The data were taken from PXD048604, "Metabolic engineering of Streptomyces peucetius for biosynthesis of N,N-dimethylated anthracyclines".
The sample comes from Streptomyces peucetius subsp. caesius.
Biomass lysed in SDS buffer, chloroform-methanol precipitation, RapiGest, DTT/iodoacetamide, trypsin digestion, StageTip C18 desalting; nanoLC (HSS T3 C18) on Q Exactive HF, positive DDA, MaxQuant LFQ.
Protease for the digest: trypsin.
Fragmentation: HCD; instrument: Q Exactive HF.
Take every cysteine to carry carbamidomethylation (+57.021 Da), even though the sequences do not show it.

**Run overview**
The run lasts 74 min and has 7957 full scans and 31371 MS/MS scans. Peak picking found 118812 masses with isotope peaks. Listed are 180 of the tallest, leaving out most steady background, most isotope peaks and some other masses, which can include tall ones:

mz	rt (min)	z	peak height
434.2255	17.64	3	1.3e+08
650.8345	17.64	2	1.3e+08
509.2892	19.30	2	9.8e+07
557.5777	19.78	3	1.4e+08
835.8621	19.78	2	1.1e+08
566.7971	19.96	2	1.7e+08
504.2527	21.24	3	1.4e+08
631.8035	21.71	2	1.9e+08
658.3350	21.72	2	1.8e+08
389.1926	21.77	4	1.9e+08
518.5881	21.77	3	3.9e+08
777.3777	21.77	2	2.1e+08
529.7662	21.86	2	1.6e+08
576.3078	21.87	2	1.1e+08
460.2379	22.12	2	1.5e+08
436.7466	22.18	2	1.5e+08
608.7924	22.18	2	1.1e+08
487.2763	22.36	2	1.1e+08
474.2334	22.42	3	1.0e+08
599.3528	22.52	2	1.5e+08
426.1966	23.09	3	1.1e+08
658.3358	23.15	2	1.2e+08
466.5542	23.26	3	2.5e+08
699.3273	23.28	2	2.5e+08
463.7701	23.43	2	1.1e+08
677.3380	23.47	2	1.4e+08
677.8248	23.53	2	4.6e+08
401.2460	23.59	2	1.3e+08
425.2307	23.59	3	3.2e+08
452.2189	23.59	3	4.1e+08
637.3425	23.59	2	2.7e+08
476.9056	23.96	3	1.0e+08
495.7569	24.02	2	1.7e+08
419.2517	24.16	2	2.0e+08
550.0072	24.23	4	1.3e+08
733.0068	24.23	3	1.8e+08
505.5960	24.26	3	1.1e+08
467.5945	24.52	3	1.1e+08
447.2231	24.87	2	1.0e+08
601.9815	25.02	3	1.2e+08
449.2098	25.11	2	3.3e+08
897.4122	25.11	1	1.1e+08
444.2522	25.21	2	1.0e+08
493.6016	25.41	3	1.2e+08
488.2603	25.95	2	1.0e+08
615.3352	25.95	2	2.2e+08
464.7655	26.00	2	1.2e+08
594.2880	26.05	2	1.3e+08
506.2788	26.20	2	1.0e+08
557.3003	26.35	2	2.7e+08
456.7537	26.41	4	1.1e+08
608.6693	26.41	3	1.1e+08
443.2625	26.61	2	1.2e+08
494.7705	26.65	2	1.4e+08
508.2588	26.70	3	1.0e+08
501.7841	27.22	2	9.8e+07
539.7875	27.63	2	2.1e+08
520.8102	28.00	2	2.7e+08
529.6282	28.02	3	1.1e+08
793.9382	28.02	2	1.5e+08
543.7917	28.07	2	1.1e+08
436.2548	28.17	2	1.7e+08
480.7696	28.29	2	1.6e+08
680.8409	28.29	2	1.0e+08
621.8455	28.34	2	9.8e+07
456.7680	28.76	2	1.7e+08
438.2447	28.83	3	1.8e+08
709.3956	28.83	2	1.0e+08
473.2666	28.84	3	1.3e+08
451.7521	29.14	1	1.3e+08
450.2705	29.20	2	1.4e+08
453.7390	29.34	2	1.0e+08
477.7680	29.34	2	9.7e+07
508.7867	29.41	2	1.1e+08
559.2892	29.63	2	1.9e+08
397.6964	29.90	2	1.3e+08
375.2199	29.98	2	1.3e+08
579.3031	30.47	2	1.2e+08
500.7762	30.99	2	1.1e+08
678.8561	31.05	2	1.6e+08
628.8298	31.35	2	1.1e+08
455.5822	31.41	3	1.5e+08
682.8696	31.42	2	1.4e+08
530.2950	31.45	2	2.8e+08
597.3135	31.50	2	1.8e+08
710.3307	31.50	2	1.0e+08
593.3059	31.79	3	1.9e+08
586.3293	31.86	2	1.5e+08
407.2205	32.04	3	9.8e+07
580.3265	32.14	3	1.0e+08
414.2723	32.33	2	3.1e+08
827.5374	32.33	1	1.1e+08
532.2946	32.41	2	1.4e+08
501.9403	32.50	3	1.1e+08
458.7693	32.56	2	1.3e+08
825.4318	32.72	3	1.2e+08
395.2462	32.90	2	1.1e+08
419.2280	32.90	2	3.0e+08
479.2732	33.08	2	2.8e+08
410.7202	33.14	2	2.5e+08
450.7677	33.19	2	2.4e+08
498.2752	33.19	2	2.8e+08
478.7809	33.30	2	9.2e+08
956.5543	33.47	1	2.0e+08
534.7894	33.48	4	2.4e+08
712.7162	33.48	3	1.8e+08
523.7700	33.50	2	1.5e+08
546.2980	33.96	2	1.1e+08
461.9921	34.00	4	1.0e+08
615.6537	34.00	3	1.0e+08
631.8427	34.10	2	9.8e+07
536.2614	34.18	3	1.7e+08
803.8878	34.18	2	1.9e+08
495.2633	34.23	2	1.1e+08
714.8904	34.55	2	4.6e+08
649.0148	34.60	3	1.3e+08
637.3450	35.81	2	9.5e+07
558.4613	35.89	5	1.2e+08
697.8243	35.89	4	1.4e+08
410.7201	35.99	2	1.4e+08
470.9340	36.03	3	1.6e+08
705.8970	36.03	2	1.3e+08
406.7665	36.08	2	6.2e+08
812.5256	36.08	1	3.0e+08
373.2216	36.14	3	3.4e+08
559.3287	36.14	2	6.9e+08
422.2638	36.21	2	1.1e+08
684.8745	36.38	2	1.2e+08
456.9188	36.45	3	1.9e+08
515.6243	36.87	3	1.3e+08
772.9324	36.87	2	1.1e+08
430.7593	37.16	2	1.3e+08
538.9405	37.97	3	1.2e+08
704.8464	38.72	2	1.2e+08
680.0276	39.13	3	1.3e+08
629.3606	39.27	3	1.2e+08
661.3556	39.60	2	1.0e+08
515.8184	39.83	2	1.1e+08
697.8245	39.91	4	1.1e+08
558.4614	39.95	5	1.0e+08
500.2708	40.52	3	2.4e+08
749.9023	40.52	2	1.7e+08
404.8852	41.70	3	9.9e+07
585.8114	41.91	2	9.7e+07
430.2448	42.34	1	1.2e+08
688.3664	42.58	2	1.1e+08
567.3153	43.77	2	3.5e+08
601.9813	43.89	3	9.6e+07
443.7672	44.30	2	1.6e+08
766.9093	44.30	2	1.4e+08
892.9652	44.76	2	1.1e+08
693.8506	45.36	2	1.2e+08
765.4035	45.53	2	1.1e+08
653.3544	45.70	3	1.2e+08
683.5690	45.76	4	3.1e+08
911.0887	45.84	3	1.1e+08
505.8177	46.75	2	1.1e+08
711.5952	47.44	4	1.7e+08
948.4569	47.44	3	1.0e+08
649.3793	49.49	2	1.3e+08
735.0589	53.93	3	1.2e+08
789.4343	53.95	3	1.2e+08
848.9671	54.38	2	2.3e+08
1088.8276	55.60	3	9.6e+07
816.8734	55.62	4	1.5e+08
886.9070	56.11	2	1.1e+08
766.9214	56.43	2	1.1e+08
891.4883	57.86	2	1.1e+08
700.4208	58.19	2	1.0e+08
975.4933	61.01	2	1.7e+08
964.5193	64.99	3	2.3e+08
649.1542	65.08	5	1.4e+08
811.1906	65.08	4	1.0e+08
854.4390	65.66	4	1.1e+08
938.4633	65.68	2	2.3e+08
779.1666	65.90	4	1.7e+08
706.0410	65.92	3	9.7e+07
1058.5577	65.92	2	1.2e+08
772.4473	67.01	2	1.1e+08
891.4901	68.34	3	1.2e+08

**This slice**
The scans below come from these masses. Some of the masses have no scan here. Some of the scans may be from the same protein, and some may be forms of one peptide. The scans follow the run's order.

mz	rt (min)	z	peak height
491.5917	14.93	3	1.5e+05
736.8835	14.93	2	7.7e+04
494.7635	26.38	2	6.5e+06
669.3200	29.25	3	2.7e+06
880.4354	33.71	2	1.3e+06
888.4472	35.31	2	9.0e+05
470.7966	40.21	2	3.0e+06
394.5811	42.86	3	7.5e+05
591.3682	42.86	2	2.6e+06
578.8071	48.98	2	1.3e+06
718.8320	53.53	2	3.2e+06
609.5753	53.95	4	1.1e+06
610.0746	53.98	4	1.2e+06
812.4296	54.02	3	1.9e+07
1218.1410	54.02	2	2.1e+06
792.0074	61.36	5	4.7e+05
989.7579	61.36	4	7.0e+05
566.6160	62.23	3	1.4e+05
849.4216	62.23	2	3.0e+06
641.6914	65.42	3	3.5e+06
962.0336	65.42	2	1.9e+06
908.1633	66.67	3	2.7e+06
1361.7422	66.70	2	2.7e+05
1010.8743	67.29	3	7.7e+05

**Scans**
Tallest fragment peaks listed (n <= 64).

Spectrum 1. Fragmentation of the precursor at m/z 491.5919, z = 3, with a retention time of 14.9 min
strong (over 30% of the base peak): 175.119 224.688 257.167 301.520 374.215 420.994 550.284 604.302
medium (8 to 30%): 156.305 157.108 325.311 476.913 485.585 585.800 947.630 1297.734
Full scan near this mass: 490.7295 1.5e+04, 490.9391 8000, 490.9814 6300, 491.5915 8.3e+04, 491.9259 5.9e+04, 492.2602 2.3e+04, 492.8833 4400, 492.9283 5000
Plausible peptides:
  RRVEEAQTEAQR	0.90
Peak annotations: 550.284 = b9^2 | 604.302 = y5 | 175.119 = y1 | 374.215 = y3 | 585.800 = b10^2 | 157.108 = b2^2 | 485.585 = parent-18^3

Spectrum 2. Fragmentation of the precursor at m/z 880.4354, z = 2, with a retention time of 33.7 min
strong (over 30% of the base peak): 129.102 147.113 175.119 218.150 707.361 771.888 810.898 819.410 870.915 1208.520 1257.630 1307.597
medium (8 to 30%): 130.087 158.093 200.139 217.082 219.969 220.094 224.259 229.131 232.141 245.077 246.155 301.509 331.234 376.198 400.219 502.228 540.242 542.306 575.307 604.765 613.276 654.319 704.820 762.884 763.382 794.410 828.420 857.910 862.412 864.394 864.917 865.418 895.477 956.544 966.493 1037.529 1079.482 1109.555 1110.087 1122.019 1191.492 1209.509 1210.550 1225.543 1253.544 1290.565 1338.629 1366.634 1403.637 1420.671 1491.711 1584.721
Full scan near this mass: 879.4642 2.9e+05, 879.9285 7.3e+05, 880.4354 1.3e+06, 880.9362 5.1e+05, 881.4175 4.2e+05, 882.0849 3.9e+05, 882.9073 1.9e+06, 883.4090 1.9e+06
Plausible peptides:
  SEERGYAATGSGSIFAR via the M+1 peak	0.90
Peak annotations: 771.888 = y15^2 | 175.119 = y1 | 1257.630 = y13 | 707.361 = y14^2 | 870.915 = parent-18^2 | 895.477 = y9 | 1037.529 = y11 | 966.493 = y10 | 502.228 = b4 | 794.410 = y8 | 1584.721 = b16 | 217.082 = b2 | 864.394 = b8 | 1338.629 = a14 | 1366.634 = b14 | 376.198 = y3-17 | 229.131 = y2-17 | 158.093 = y1-17 | 1253.544 = b13 | 246.155 = y2 | 763.382 = y15-17^2 | 1225.543 = a13 | 762.884 = y15-18^2

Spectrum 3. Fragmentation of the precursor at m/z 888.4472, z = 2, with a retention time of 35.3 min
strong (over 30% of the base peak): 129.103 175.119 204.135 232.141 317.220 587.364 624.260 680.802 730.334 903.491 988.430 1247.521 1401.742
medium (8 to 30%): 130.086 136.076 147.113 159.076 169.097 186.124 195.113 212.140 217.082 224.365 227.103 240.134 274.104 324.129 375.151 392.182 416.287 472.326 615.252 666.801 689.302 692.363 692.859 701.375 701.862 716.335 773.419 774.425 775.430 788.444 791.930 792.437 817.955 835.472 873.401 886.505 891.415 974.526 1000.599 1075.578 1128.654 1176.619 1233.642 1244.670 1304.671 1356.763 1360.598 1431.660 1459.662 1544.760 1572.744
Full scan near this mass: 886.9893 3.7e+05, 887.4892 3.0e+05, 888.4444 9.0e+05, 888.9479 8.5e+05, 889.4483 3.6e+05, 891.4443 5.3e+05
Plausible peptides:
  SADTPAGTTAGATSDALIR	0.99
Peak annotations: 903.491 = y9 | 175.119 = y1 | 1401.742 = y15 | 1233.642 = y13 | 1075.578 = y11 | 692.859 = y15-17^2 | 701.375 = y15^2 | 775.430 = y7 | 274.104 = b3 | 974.526 = y10 | 472.326 = y4 | 159.076 = b2 | 692.363 = y15-18^2 | 1304.671 = y14 | 1176.619 = y12 | 375.151 = b4 | 873.401 = b10

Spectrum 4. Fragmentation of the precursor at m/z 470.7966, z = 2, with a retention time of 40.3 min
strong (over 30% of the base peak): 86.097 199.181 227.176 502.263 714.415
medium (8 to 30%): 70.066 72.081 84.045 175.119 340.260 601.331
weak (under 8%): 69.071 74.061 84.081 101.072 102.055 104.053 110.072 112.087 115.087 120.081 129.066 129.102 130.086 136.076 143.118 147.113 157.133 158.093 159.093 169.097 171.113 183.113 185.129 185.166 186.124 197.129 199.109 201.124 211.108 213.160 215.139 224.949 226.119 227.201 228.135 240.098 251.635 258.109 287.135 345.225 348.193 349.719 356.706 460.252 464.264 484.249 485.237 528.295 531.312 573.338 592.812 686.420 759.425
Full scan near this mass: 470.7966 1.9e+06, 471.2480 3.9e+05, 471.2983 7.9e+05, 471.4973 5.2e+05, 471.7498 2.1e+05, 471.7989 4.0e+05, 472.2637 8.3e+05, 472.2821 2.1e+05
Plausible peptides:
  IILVPTER	0.90
Peak annotations: 86.097 = immonium L/I | 199.181 = a2 | 227.176 = b2 | 502.263 = y4 | 714.415 = y6 | 175.119 = y1 | 70.066 = immonium P | 72.081 = immonium V | 601.331 = y5 | 340.260 = b3 | 84.045 = immonium E-18 | 485.237 = y4-17 | 185.166 = int(LV-28) | 251.635 = y4^2 | 102.055 = immonium E | 74.061 = immonium T | 158.093 = y1-17 | 112.087 = immonium R-17 | 197.129 = int(VP) | 213.160 = int(LV) | 171.113 = int(PT-28) | 484.249 = y4-18 | 199.109 = int(PT) | 287.135 = y2-17

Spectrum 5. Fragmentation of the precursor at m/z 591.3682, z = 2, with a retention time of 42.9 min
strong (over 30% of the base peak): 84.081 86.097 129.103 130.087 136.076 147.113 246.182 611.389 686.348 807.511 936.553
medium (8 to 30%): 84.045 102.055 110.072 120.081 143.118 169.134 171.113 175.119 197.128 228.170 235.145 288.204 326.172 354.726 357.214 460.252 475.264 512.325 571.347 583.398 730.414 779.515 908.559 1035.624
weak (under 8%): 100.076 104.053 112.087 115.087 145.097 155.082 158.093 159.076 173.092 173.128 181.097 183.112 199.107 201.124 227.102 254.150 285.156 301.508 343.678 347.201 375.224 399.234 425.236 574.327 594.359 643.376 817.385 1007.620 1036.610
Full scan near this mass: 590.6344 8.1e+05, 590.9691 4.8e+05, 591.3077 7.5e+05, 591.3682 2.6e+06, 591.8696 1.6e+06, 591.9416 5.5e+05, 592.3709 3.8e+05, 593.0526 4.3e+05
Plausible peptides:
  RLELVPVEVK	0.99
Source protein: SMI1/KNR4 family protein (OGH68_14430, A0ABY6I6L0)
Peak annotations: 936.553 = b8 | 147.113 = y1 | 611.389 = b5 | 129.103 = y1-18 | 246.182 = y2 | 86.097 = immonium L/I | 130.087 = y1-17 | 84.081 = immonium K-17 | 807.511 = b7 | 326.172 = int(PVE) | 908.559 = a8 | 779.515 = a7 | 102.055 = immonium E | 357.214 = y3-18 | 197.128 = int(VP) | 571.347 = y5 | 169.134 = int(VP-28) | 84.045 = immonium E-18 | 583.398 = a5 | 354.726 = b6^2 | 1035.624 = b9 | 512.325 = b4 | 228.170 = y2-18 | 1007.620 = y9-18 | 375.224 = y3 | 399.234 = b3 | 594.359 = b5-17 | 112.087 = immonium R-17

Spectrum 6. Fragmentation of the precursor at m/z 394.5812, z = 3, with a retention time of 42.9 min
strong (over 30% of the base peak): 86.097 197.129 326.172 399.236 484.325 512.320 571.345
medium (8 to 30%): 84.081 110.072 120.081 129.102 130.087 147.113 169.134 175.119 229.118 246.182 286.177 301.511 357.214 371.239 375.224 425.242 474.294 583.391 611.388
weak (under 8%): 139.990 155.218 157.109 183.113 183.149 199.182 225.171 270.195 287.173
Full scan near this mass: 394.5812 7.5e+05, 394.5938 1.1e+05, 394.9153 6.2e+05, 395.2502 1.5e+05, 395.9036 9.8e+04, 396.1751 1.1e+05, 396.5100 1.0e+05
The same neutral mass as scan 5, at another charge and at about the same time. Recurring here: that scan's b3, b4, b5, y1, y2, y3 and y5.
Plausible peptides:
  RLELVPVEVK	0.99
Source protein: SMI1/KNR4 family protein (OGH68_14430, A0ABY6I6L0)
Peak annotations: 399.236 = b3 | 512.320 = b4 | 86.097 = immonium L/I | 571.345 = y5 | 484.325 = a4 | 326.172 = int(PVE) | 197.129 = int(VP) | 129.102 = y1-18 | 246.182 = y2 | 169.134 = int(VP-28) | 286.177 = y5^2 | 84.081 = immonium K-17 | 357.214 = y3-18 | 147.113 = y1 | 583.391 = a5 | 611.388 = b5 | 375.224 = y3 | 425.242 = int(VPVE) | 130.087 = y1-17 | 229.118 = int(VE) | 474.294 = y4 | 371.239 = a3 | 270.195 = b2

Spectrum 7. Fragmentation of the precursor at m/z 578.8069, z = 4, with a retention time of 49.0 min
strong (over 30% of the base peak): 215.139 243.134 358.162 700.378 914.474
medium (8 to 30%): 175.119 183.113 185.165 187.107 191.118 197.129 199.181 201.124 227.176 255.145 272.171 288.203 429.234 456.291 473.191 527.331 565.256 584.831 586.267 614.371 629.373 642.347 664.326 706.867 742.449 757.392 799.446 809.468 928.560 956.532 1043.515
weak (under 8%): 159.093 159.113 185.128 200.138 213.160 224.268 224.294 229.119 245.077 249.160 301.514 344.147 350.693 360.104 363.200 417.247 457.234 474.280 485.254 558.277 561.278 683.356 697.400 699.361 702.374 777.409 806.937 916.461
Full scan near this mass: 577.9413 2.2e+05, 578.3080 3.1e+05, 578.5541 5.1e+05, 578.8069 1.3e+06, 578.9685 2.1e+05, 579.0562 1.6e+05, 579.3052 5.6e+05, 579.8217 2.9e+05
Plausible peptides:
  IEDDILVTEDGNRNLSAALPR via the M+1 peak	0.99
Peak annotations: 358.162 = b3 | 215.139 = a2 | 243.134 = b2 | 175.119 = y1 | 584.831 = y11^2 | 757.392 = y14^2 | 642.347 = y12^2 | 527.331 = y5 | 706.867 = y13^2 | 614.371 = y6 | 586.267 = b5 | 473.191 = b4 | 255.145 = y2-17 | 456.291 = y4 | 272.171 = y2 | 457.234 = int(DDIL) | 344.147 = int(DDI) | 360.104 = int(EDD) | 699.361 = b6 | 558.277 = a5 | 806.937 = y15^2

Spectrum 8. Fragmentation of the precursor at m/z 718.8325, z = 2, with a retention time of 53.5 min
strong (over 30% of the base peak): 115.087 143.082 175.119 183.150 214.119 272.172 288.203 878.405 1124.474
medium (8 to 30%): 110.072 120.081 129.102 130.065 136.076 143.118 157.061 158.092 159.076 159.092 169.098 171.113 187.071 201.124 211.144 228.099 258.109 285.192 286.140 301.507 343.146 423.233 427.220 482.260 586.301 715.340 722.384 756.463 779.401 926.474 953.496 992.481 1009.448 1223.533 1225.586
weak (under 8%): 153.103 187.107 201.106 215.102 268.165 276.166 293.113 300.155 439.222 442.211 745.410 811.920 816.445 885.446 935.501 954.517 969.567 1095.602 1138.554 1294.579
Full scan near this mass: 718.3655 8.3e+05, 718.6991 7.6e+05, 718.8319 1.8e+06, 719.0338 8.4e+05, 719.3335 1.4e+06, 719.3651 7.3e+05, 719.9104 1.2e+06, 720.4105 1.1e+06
Plausible peptides:
  AAAVDMYEYFTR	0.99
Source protein: Putative cytochrome P450 (cyp0908, Q70AR6)
Peak annotations: 214.119 = b3 | 1124.474 = y8 | 143.082 = b2 | 175.119 = y1 | 878.405 = y6 | 115.087 = a2 | 1009.448 = y7 | 586.301 = y4 | 136.076 = immonium Y | 286.140 = int(AVD) | 143.118 = int(AV-28) | 715.340 = y5 | 1223.533 = y9 | 171.113 = int(AV) | 120.081 = immonium F | 158.092 = y1-17 | 423.233 = y3 | 276.166 = y2 | 293.113 = int(YE) | 187.107 = int(VD-28) | 1294.579 = y10 | 215.102 = int(VD)

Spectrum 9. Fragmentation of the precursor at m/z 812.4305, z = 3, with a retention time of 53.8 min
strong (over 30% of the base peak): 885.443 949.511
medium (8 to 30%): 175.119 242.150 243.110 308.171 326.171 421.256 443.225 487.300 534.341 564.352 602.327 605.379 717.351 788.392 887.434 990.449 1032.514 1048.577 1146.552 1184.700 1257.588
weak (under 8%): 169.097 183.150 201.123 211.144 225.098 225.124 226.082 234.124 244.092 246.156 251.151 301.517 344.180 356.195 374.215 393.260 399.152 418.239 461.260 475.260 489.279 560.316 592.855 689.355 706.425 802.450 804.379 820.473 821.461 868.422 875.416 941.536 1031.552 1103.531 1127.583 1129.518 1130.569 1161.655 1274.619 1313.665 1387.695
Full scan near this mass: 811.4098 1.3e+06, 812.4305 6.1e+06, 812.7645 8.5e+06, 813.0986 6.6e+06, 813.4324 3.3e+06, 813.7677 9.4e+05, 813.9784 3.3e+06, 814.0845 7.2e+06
Plausible peptides:
  VAHLIATNEVLQNFPADDLQAR	0.99
Peak annotations: 885.443 = y8 | 949.511 = b9 | 308.171 = b3 | 487.300 = y4 | 1146.552 = y10 | 1048.577 = b10 | 602.327 = y5 | 421.256 = b4 | 534.341 = b5 | 1032.514 = y9 | 788.392 = y7 | 605.379 = b6 | 175.119 = y1 | 443.225 = y8^2 | 242.150 = int(LQ) | 717.351 = y6 | 243.110 = int(QN) | 1257.588 = y11-17 | 820.473 = b8 | 475.260 = b9^2 | 1161.655 = b11 | 706.425 = b7 | 226.082 = int(NE-18) | 356.195 = int(LQN) | 399.152 = int(PADD) | 1274.619 = y11 | 374.215 = y3 | 246.156 = y2 | 244.092 = int(NE) | 1387.695 = y12 | 1129.518 = y10-17 | 251.151 = int(HL) | 393.260 = a4 | 868.422 = y8-17 | 802.450 = b8-18 | 169.097 = int(PA)

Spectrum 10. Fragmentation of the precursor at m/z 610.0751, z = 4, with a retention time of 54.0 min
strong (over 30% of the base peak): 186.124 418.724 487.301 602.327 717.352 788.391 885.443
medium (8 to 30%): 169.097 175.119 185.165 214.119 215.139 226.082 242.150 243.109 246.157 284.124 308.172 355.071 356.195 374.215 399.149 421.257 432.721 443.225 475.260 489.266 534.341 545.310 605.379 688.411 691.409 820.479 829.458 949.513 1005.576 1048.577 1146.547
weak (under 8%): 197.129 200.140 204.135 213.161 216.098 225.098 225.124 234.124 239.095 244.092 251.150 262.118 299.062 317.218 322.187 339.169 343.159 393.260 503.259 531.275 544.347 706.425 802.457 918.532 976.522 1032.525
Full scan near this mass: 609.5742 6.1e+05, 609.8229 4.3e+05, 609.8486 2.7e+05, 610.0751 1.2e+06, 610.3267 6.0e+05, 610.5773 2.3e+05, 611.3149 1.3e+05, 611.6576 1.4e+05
Plausible peptides:
  VAHLIATNEVLQNFPADDLQAR via the M+2 peak	0.98
Peak annotations: 885.443 = y8 | 487.301 = y4 | 602.327 = y5 | 717.352 = y6 | 788.391 = y7 | 949.513 = b9 | 308.172 = b3 | 242.150 = int(LQ) | 421.257 = b4 | 534.341 = b5 | 175.119 = y1 | 605.379 = b6 | 443.225 = y8^2 | 169.097 = int(PA) | 374.215 = y3 | 1146.547 = y10 | 243.109 = int(QN) | 1048.577 = b10 | 226.082 = int(NE-18) | 356.195 = int(LQN) | 399.149 = int(PADD) | 475.260 = b9^2 | 246.157 = y2 | 284.124 = int(PAD) | 688.411 = b7-18 | 185.165 = int(VL-28) | 244.092 = int(NE) | 234.124 = int(NF-28) | 213.161 = int(VL) | 322.187 = int(AHL) | 503.259 = int(LQNF) | 216.098 = int(TN) | 802.457 = b8-18 | 262.118 = int(NF) | 343.159 = int(NEV) | 251.150 = int(HL) | 706.425 = b7 | 393.260 = a4

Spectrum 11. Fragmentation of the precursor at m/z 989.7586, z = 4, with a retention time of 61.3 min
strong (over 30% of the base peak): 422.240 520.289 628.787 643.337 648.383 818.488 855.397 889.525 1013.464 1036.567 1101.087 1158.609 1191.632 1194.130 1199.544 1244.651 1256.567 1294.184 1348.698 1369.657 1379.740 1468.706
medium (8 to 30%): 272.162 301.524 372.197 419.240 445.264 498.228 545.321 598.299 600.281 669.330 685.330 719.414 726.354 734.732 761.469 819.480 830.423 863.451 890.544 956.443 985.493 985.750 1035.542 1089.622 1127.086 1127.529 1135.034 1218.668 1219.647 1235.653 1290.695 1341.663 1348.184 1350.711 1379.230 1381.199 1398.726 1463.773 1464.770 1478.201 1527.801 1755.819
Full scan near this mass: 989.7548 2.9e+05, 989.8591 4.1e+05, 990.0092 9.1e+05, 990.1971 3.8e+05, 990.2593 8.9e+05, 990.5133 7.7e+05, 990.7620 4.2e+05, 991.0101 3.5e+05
Plausible peptides:
  RTNPEAGETGWGLVTADEPMRPGTTLESLAGLKTPFR	0.99
Peak annotations: 1244.651 = y23^2 | 1256.567 = b12 | 818.488 = y7 | 1013.464 = b10 | 628.787 = b12^2 | 889.525 = y8 | 1036.567 = y19^2 | 1369.657 = b13 | 1158.609 = y21^2 | 1194.130 = y22^2 | 1294.184 = y24^2 | 1379.740 = y26^2 M+1 | 520.289 = y4 | 648.383 = y5 | 1101.087 = y20^2 | 855.397 = b8 | 1199.544 = b11 | 1468.706 = b14 | 598.299 = b5 | 419.240 = y3 | 272.162 = int(VTA) | 1089.622 = y10 | 685.330 = b13^2 | 1379.230 = y26^2 | 669.330 = b6 | 985.750 = parent-17^4 M+1 | 372.197 = b3 | 498.228 = b10-18^2 | 956.443 = b9 | 726.354 = b7 | 1755.819 = b17 | 1350.711 = y25^2 | 761.469 = y6 | 1218.668 = y11 | 985.493 = parent-17^4 | 1135.034 = b21^2 | 445.264 = y8^2 | 1463.773 = y27-17^2 | 545.321 = y10^2 | 600.281 = b11^2 | 1341.663 = a13 | 1235.653 = y23-18^2

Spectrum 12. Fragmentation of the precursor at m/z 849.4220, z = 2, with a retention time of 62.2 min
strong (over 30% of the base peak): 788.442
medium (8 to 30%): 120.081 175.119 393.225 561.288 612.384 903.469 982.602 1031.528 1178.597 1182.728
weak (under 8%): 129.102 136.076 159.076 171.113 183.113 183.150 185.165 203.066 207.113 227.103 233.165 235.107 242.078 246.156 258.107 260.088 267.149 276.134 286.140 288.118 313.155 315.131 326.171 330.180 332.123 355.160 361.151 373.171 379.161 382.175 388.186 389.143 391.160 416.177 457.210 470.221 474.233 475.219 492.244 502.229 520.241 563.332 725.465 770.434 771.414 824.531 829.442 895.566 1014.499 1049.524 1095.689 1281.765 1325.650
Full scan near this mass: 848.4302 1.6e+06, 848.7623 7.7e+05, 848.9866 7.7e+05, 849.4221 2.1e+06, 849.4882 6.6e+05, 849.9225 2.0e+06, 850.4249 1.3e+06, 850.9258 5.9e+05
Plausible peptides:
  LGDSFFQDPQGLFAR	0.99
Source protein: Putative cytochrome P450 (cyp0908, Q70AR6)
Peak annotations: 788.442 = y7 | 1178.597 = y10 | 120.081 = immonium F | 903.469 = y8 | 1031.528 = y9 | 175.119 = y1 | 393.225 = y3 | 563.332 = y5 | 1014.499 = y9-17 | 286.140 = b3 | 260.088 = int(GDS) | 207.113 = int(SF-28) | 492.244 = a5 | 771.414 = y7-17 | 246.156 = y2 | 502.229 = b5-18 | 235.107 = int(SF) | 391.160 = int(FQD) | 171.113 = b2 | 382.175 = int(SFF) | 276.134 = int(FQ) | 242.078 = int(GDS-18) | 355.160 = b4-18 | 373.171 = b4 | 520.241 = b5 | 203.066 = int(DS)

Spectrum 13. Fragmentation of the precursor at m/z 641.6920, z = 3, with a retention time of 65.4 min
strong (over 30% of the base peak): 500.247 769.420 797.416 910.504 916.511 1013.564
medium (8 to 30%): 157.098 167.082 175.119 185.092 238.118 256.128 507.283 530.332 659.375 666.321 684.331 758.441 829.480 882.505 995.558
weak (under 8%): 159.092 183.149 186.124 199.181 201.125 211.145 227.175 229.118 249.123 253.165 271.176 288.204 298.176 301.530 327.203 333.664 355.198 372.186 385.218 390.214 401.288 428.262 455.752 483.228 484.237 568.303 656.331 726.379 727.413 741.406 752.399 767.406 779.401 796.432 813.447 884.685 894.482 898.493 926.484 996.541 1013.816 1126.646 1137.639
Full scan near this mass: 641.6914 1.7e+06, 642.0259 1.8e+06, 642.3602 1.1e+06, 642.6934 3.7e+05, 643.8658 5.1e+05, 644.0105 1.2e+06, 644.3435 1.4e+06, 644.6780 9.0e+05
Plausible peptides:
  LRDDPSLLPSAVEELLR	0.99
Source protein: Putative cytochrome P450 (cyp0908, Q70AR6)
Peak annotations: 1013.564 = y9 | 797.416 = b7 | 500.247 = b4 | 916.511 = y8 | 910.504 = b8 | 769.420 = a7 | 882.505 = a8 | 659.375 = y5 | 829.480 = y7 | 684.331 = b6 | 758.441 = y6 | 666.321 = b6-18 | 175.119 = y1 | 530.332 = y4 | 157.098 = int(PS-28) | 238.118 = int(PSA-18) | 185.092 = int(PS) | 507.283 = y9^2 | 256.128 = int(PSA) | 167.082 = int(PS-18) | 995.558 = y9-18 | 401.288 = y3 | 996.541 = y9-17 | 288.204 = y2 | 779.401 = b7-18 | 333.664 = b6-18^2 | 455.752 = b8^2 | 229.118 = int(VE) | 355.198 = int(PSAV) | 1126.646 = y10 | 898.493 = y8-18 | 201.125 = int(SL) | 271.176 = y2-17 | 484.237 = int(PSAVE) | 298.176 = int(PSL) | 183.149 = int(LP-28) | 199.181 = int(LL-28) | 253.165 = b2-17 | 741.406 = y6-17 | 385.218 = b3 | 211.145 = int(LP) | 227.175 = int(LL)

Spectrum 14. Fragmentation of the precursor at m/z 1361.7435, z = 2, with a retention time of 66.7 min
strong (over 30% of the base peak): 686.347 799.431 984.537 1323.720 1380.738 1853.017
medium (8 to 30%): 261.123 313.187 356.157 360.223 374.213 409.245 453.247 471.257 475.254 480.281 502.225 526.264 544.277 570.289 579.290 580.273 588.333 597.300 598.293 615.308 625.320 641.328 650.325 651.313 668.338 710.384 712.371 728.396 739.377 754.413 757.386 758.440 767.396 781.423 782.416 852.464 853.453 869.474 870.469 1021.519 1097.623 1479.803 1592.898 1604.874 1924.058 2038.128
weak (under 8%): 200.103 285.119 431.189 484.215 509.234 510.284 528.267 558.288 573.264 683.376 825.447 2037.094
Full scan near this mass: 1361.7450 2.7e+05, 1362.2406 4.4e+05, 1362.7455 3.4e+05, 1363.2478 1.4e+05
Plausible peptides:
  ASGSAQLALAPYLVGPELPEGLLDAAAK	0.99
Peak annotations: 1853.017 = y18 | 1380.738 = y14 | 984.537 = y10 | 686.347 = b8 | 799.431 = b9 | 1323.720 = y13 | 870.469 = b10 | 615.308 = b7 | 668.338 = b8-18 | 597.300 = b7-18 | 1479.803 = y15 | 1924.058 = y19 | 781.423 = b9-18 | 758.440 = y8 | 852.464 = b10-18 | 625.320 = int(PEGLLD) | 313.187 = int(AQL) | 1097.623 = y11 | 598.293 = b7-17 | 502.225 = b6 | 360.223 = y4 | 1592.898 = y16 | 853.453 = b10-17 | 869.474 = y9-18 | 588.333 = y6 | 782.416 = b9-17 | 356.157 = b5-18 | 475.254 = y5 | 261.123 = int(PY) | 200.103 = int(AQ) | 285.119 = b4-18 | 484.215 = b6-18

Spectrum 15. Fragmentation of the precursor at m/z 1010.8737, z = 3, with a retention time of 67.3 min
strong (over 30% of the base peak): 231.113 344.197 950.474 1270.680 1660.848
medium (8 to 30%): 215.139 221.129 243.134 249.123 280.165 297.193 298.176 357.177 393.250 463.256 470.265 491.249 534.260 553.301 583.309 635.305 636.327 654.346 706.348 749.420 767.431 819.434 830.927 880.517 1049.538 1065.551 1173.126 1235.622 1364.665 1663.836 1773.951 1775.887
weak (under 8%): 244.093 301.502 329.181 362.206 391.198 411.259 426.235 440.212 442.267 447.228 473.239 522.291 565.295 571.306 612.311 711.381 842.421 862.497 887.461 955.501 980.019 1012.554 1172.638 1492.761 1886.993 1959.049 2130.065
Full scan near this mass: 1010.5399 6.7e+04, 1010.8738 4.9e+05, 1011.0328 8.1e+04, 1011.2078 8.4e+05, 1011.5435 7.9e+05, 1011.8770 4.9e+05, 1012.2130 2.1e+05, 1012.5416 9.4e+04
Plausible peptides:
  FTLEPVTIGDAIIPAKEWVMLATSSANR	0.99
Source protein: Putative cytochrome P450 (cyp0908, Q70AR6)
Peak annotations: 1660.848 = y15 | 344.197 = b3-18 | 231.113 = b2-18 | 1270.680 = y24^2 | 950.474 = y9 | 249.123 = b2 | 243.134 = int(LE) | 706.348 = y7 | 1773.951 = y16 | 221.129 = a2 | 819.434 = y8 | 298.176 = int(PVT) | 635.305 = y6 | 215.139 = int(TL) | 1235.622 = y11 | 280.165 = int(PVT-18) | 491.249 = b4 | 1049.538 = y10 | 830.927 = y15^2 | 1364.665 = y12 | 357.177 = int(IGDA) | 583.309 = int(PVTIGD) | 297.193 = int(PAK) | 463.256 = a4 | 1065.551 = y20^2 | 534.260 = y5 | 711.381 = int(PAKEWV) | 1172.638 = y22^2 | 411.259 = int(PVTI) | 887.461 = y16^2 | 426.235 = int(PAKE) | 329.181 = int(AKE) | 1886.993 = y17 | 362.206 = b3 | 2130.065 = y20 | 473.239 = b4-18 | 244.093 = int(GDA) | 447.228 = y4 | 612.311 = int(PAKEW) | 1492.761 = y13

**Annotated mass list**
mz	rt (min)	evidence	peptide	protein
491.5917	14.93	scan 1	RRVEEAQTEAQR	-
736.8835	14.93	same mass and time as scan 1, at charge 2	RRVEEAQTEAQR	-
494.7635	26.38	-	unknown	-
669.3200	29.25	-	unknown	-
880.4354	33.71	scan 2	SEERGYAATGSGSIFAR via the M+1 peak	-
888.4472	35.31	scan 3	SADTPAGTTAGATSDALIR	-
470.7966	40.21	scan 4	IILVPTER	-
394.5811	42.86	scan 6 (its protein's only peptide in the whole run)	RLELVPVEVK	SMI1/KNR4 family protein (A0ABY6I6L0) (rests on one peptide)
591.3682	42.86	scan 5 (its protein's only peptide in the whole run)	RLELVPVEVK	SMI1/KNR4 family protein (A0ABY6I6L0) (rests on one peptide)
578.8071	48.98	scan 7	IEDDILVTEDGNRNLSAALPR via the M+1 peak	-
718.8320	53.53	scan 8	AAAVDMYEYFTR	Putative cytochrome P450 (Q70AR6)
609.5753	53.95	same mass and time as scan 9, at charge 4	VAHLIATNEVLQNFPADDLQAR	-
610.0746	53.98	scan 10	VAHLIATNEVLQNFPADDLQAR via the M+2 peak	-
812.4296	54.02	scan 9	VAHLIATNEVLQNFPADDLQAR	-
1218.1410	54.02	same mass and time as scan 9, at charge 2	VAHLIATNEVLQNFPADDLQAR	-
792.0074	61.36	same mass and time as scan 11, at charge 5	RTNPEAGETGWGLVTADEPMRPGTTLESLAGLKTPFR	-
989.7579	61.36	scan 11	RTNPEAGETGWGLVTADEPMRPGTTLESLAGLKTPFR	-
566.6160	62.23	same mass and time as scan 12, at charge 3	LGDSFFQDPQGLFAR	Putative cytochrome P450 (Q70AR6)
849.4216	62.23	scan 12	LGDSFFQDPQGLFAR	Putative cytochrome P450 (Q70AR6)
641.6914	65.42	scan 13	LRDDPSLLPSAVEELLR	Putative cytochrome P450 (Q70AR6)
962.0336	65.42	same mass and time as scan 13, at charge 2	LRDDPSLLPSAVEELLR	Putative cytochrome P450 (Q70AR6)
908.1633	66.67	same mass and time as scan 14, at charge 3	ASGSAQLALAPYLVGPELPEGLLDAAAK	-
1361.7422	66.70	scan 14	ASGSAQLALAPYLVGPELPEGLLDAAAK	-
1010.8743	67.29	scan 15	FTLEPVTIGDAIIPAKEWVMLATSSANR	Putative cytochrome P450 (Q70AR6)

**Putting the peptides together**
- Scans 8, 12, 13 and 15: 4 peptides of Putative cytochrome P450 (cyp0908, Q70AR6). These scans cover residues 15-29, 190-201, 269-285 and 297-324 of its 441 residues.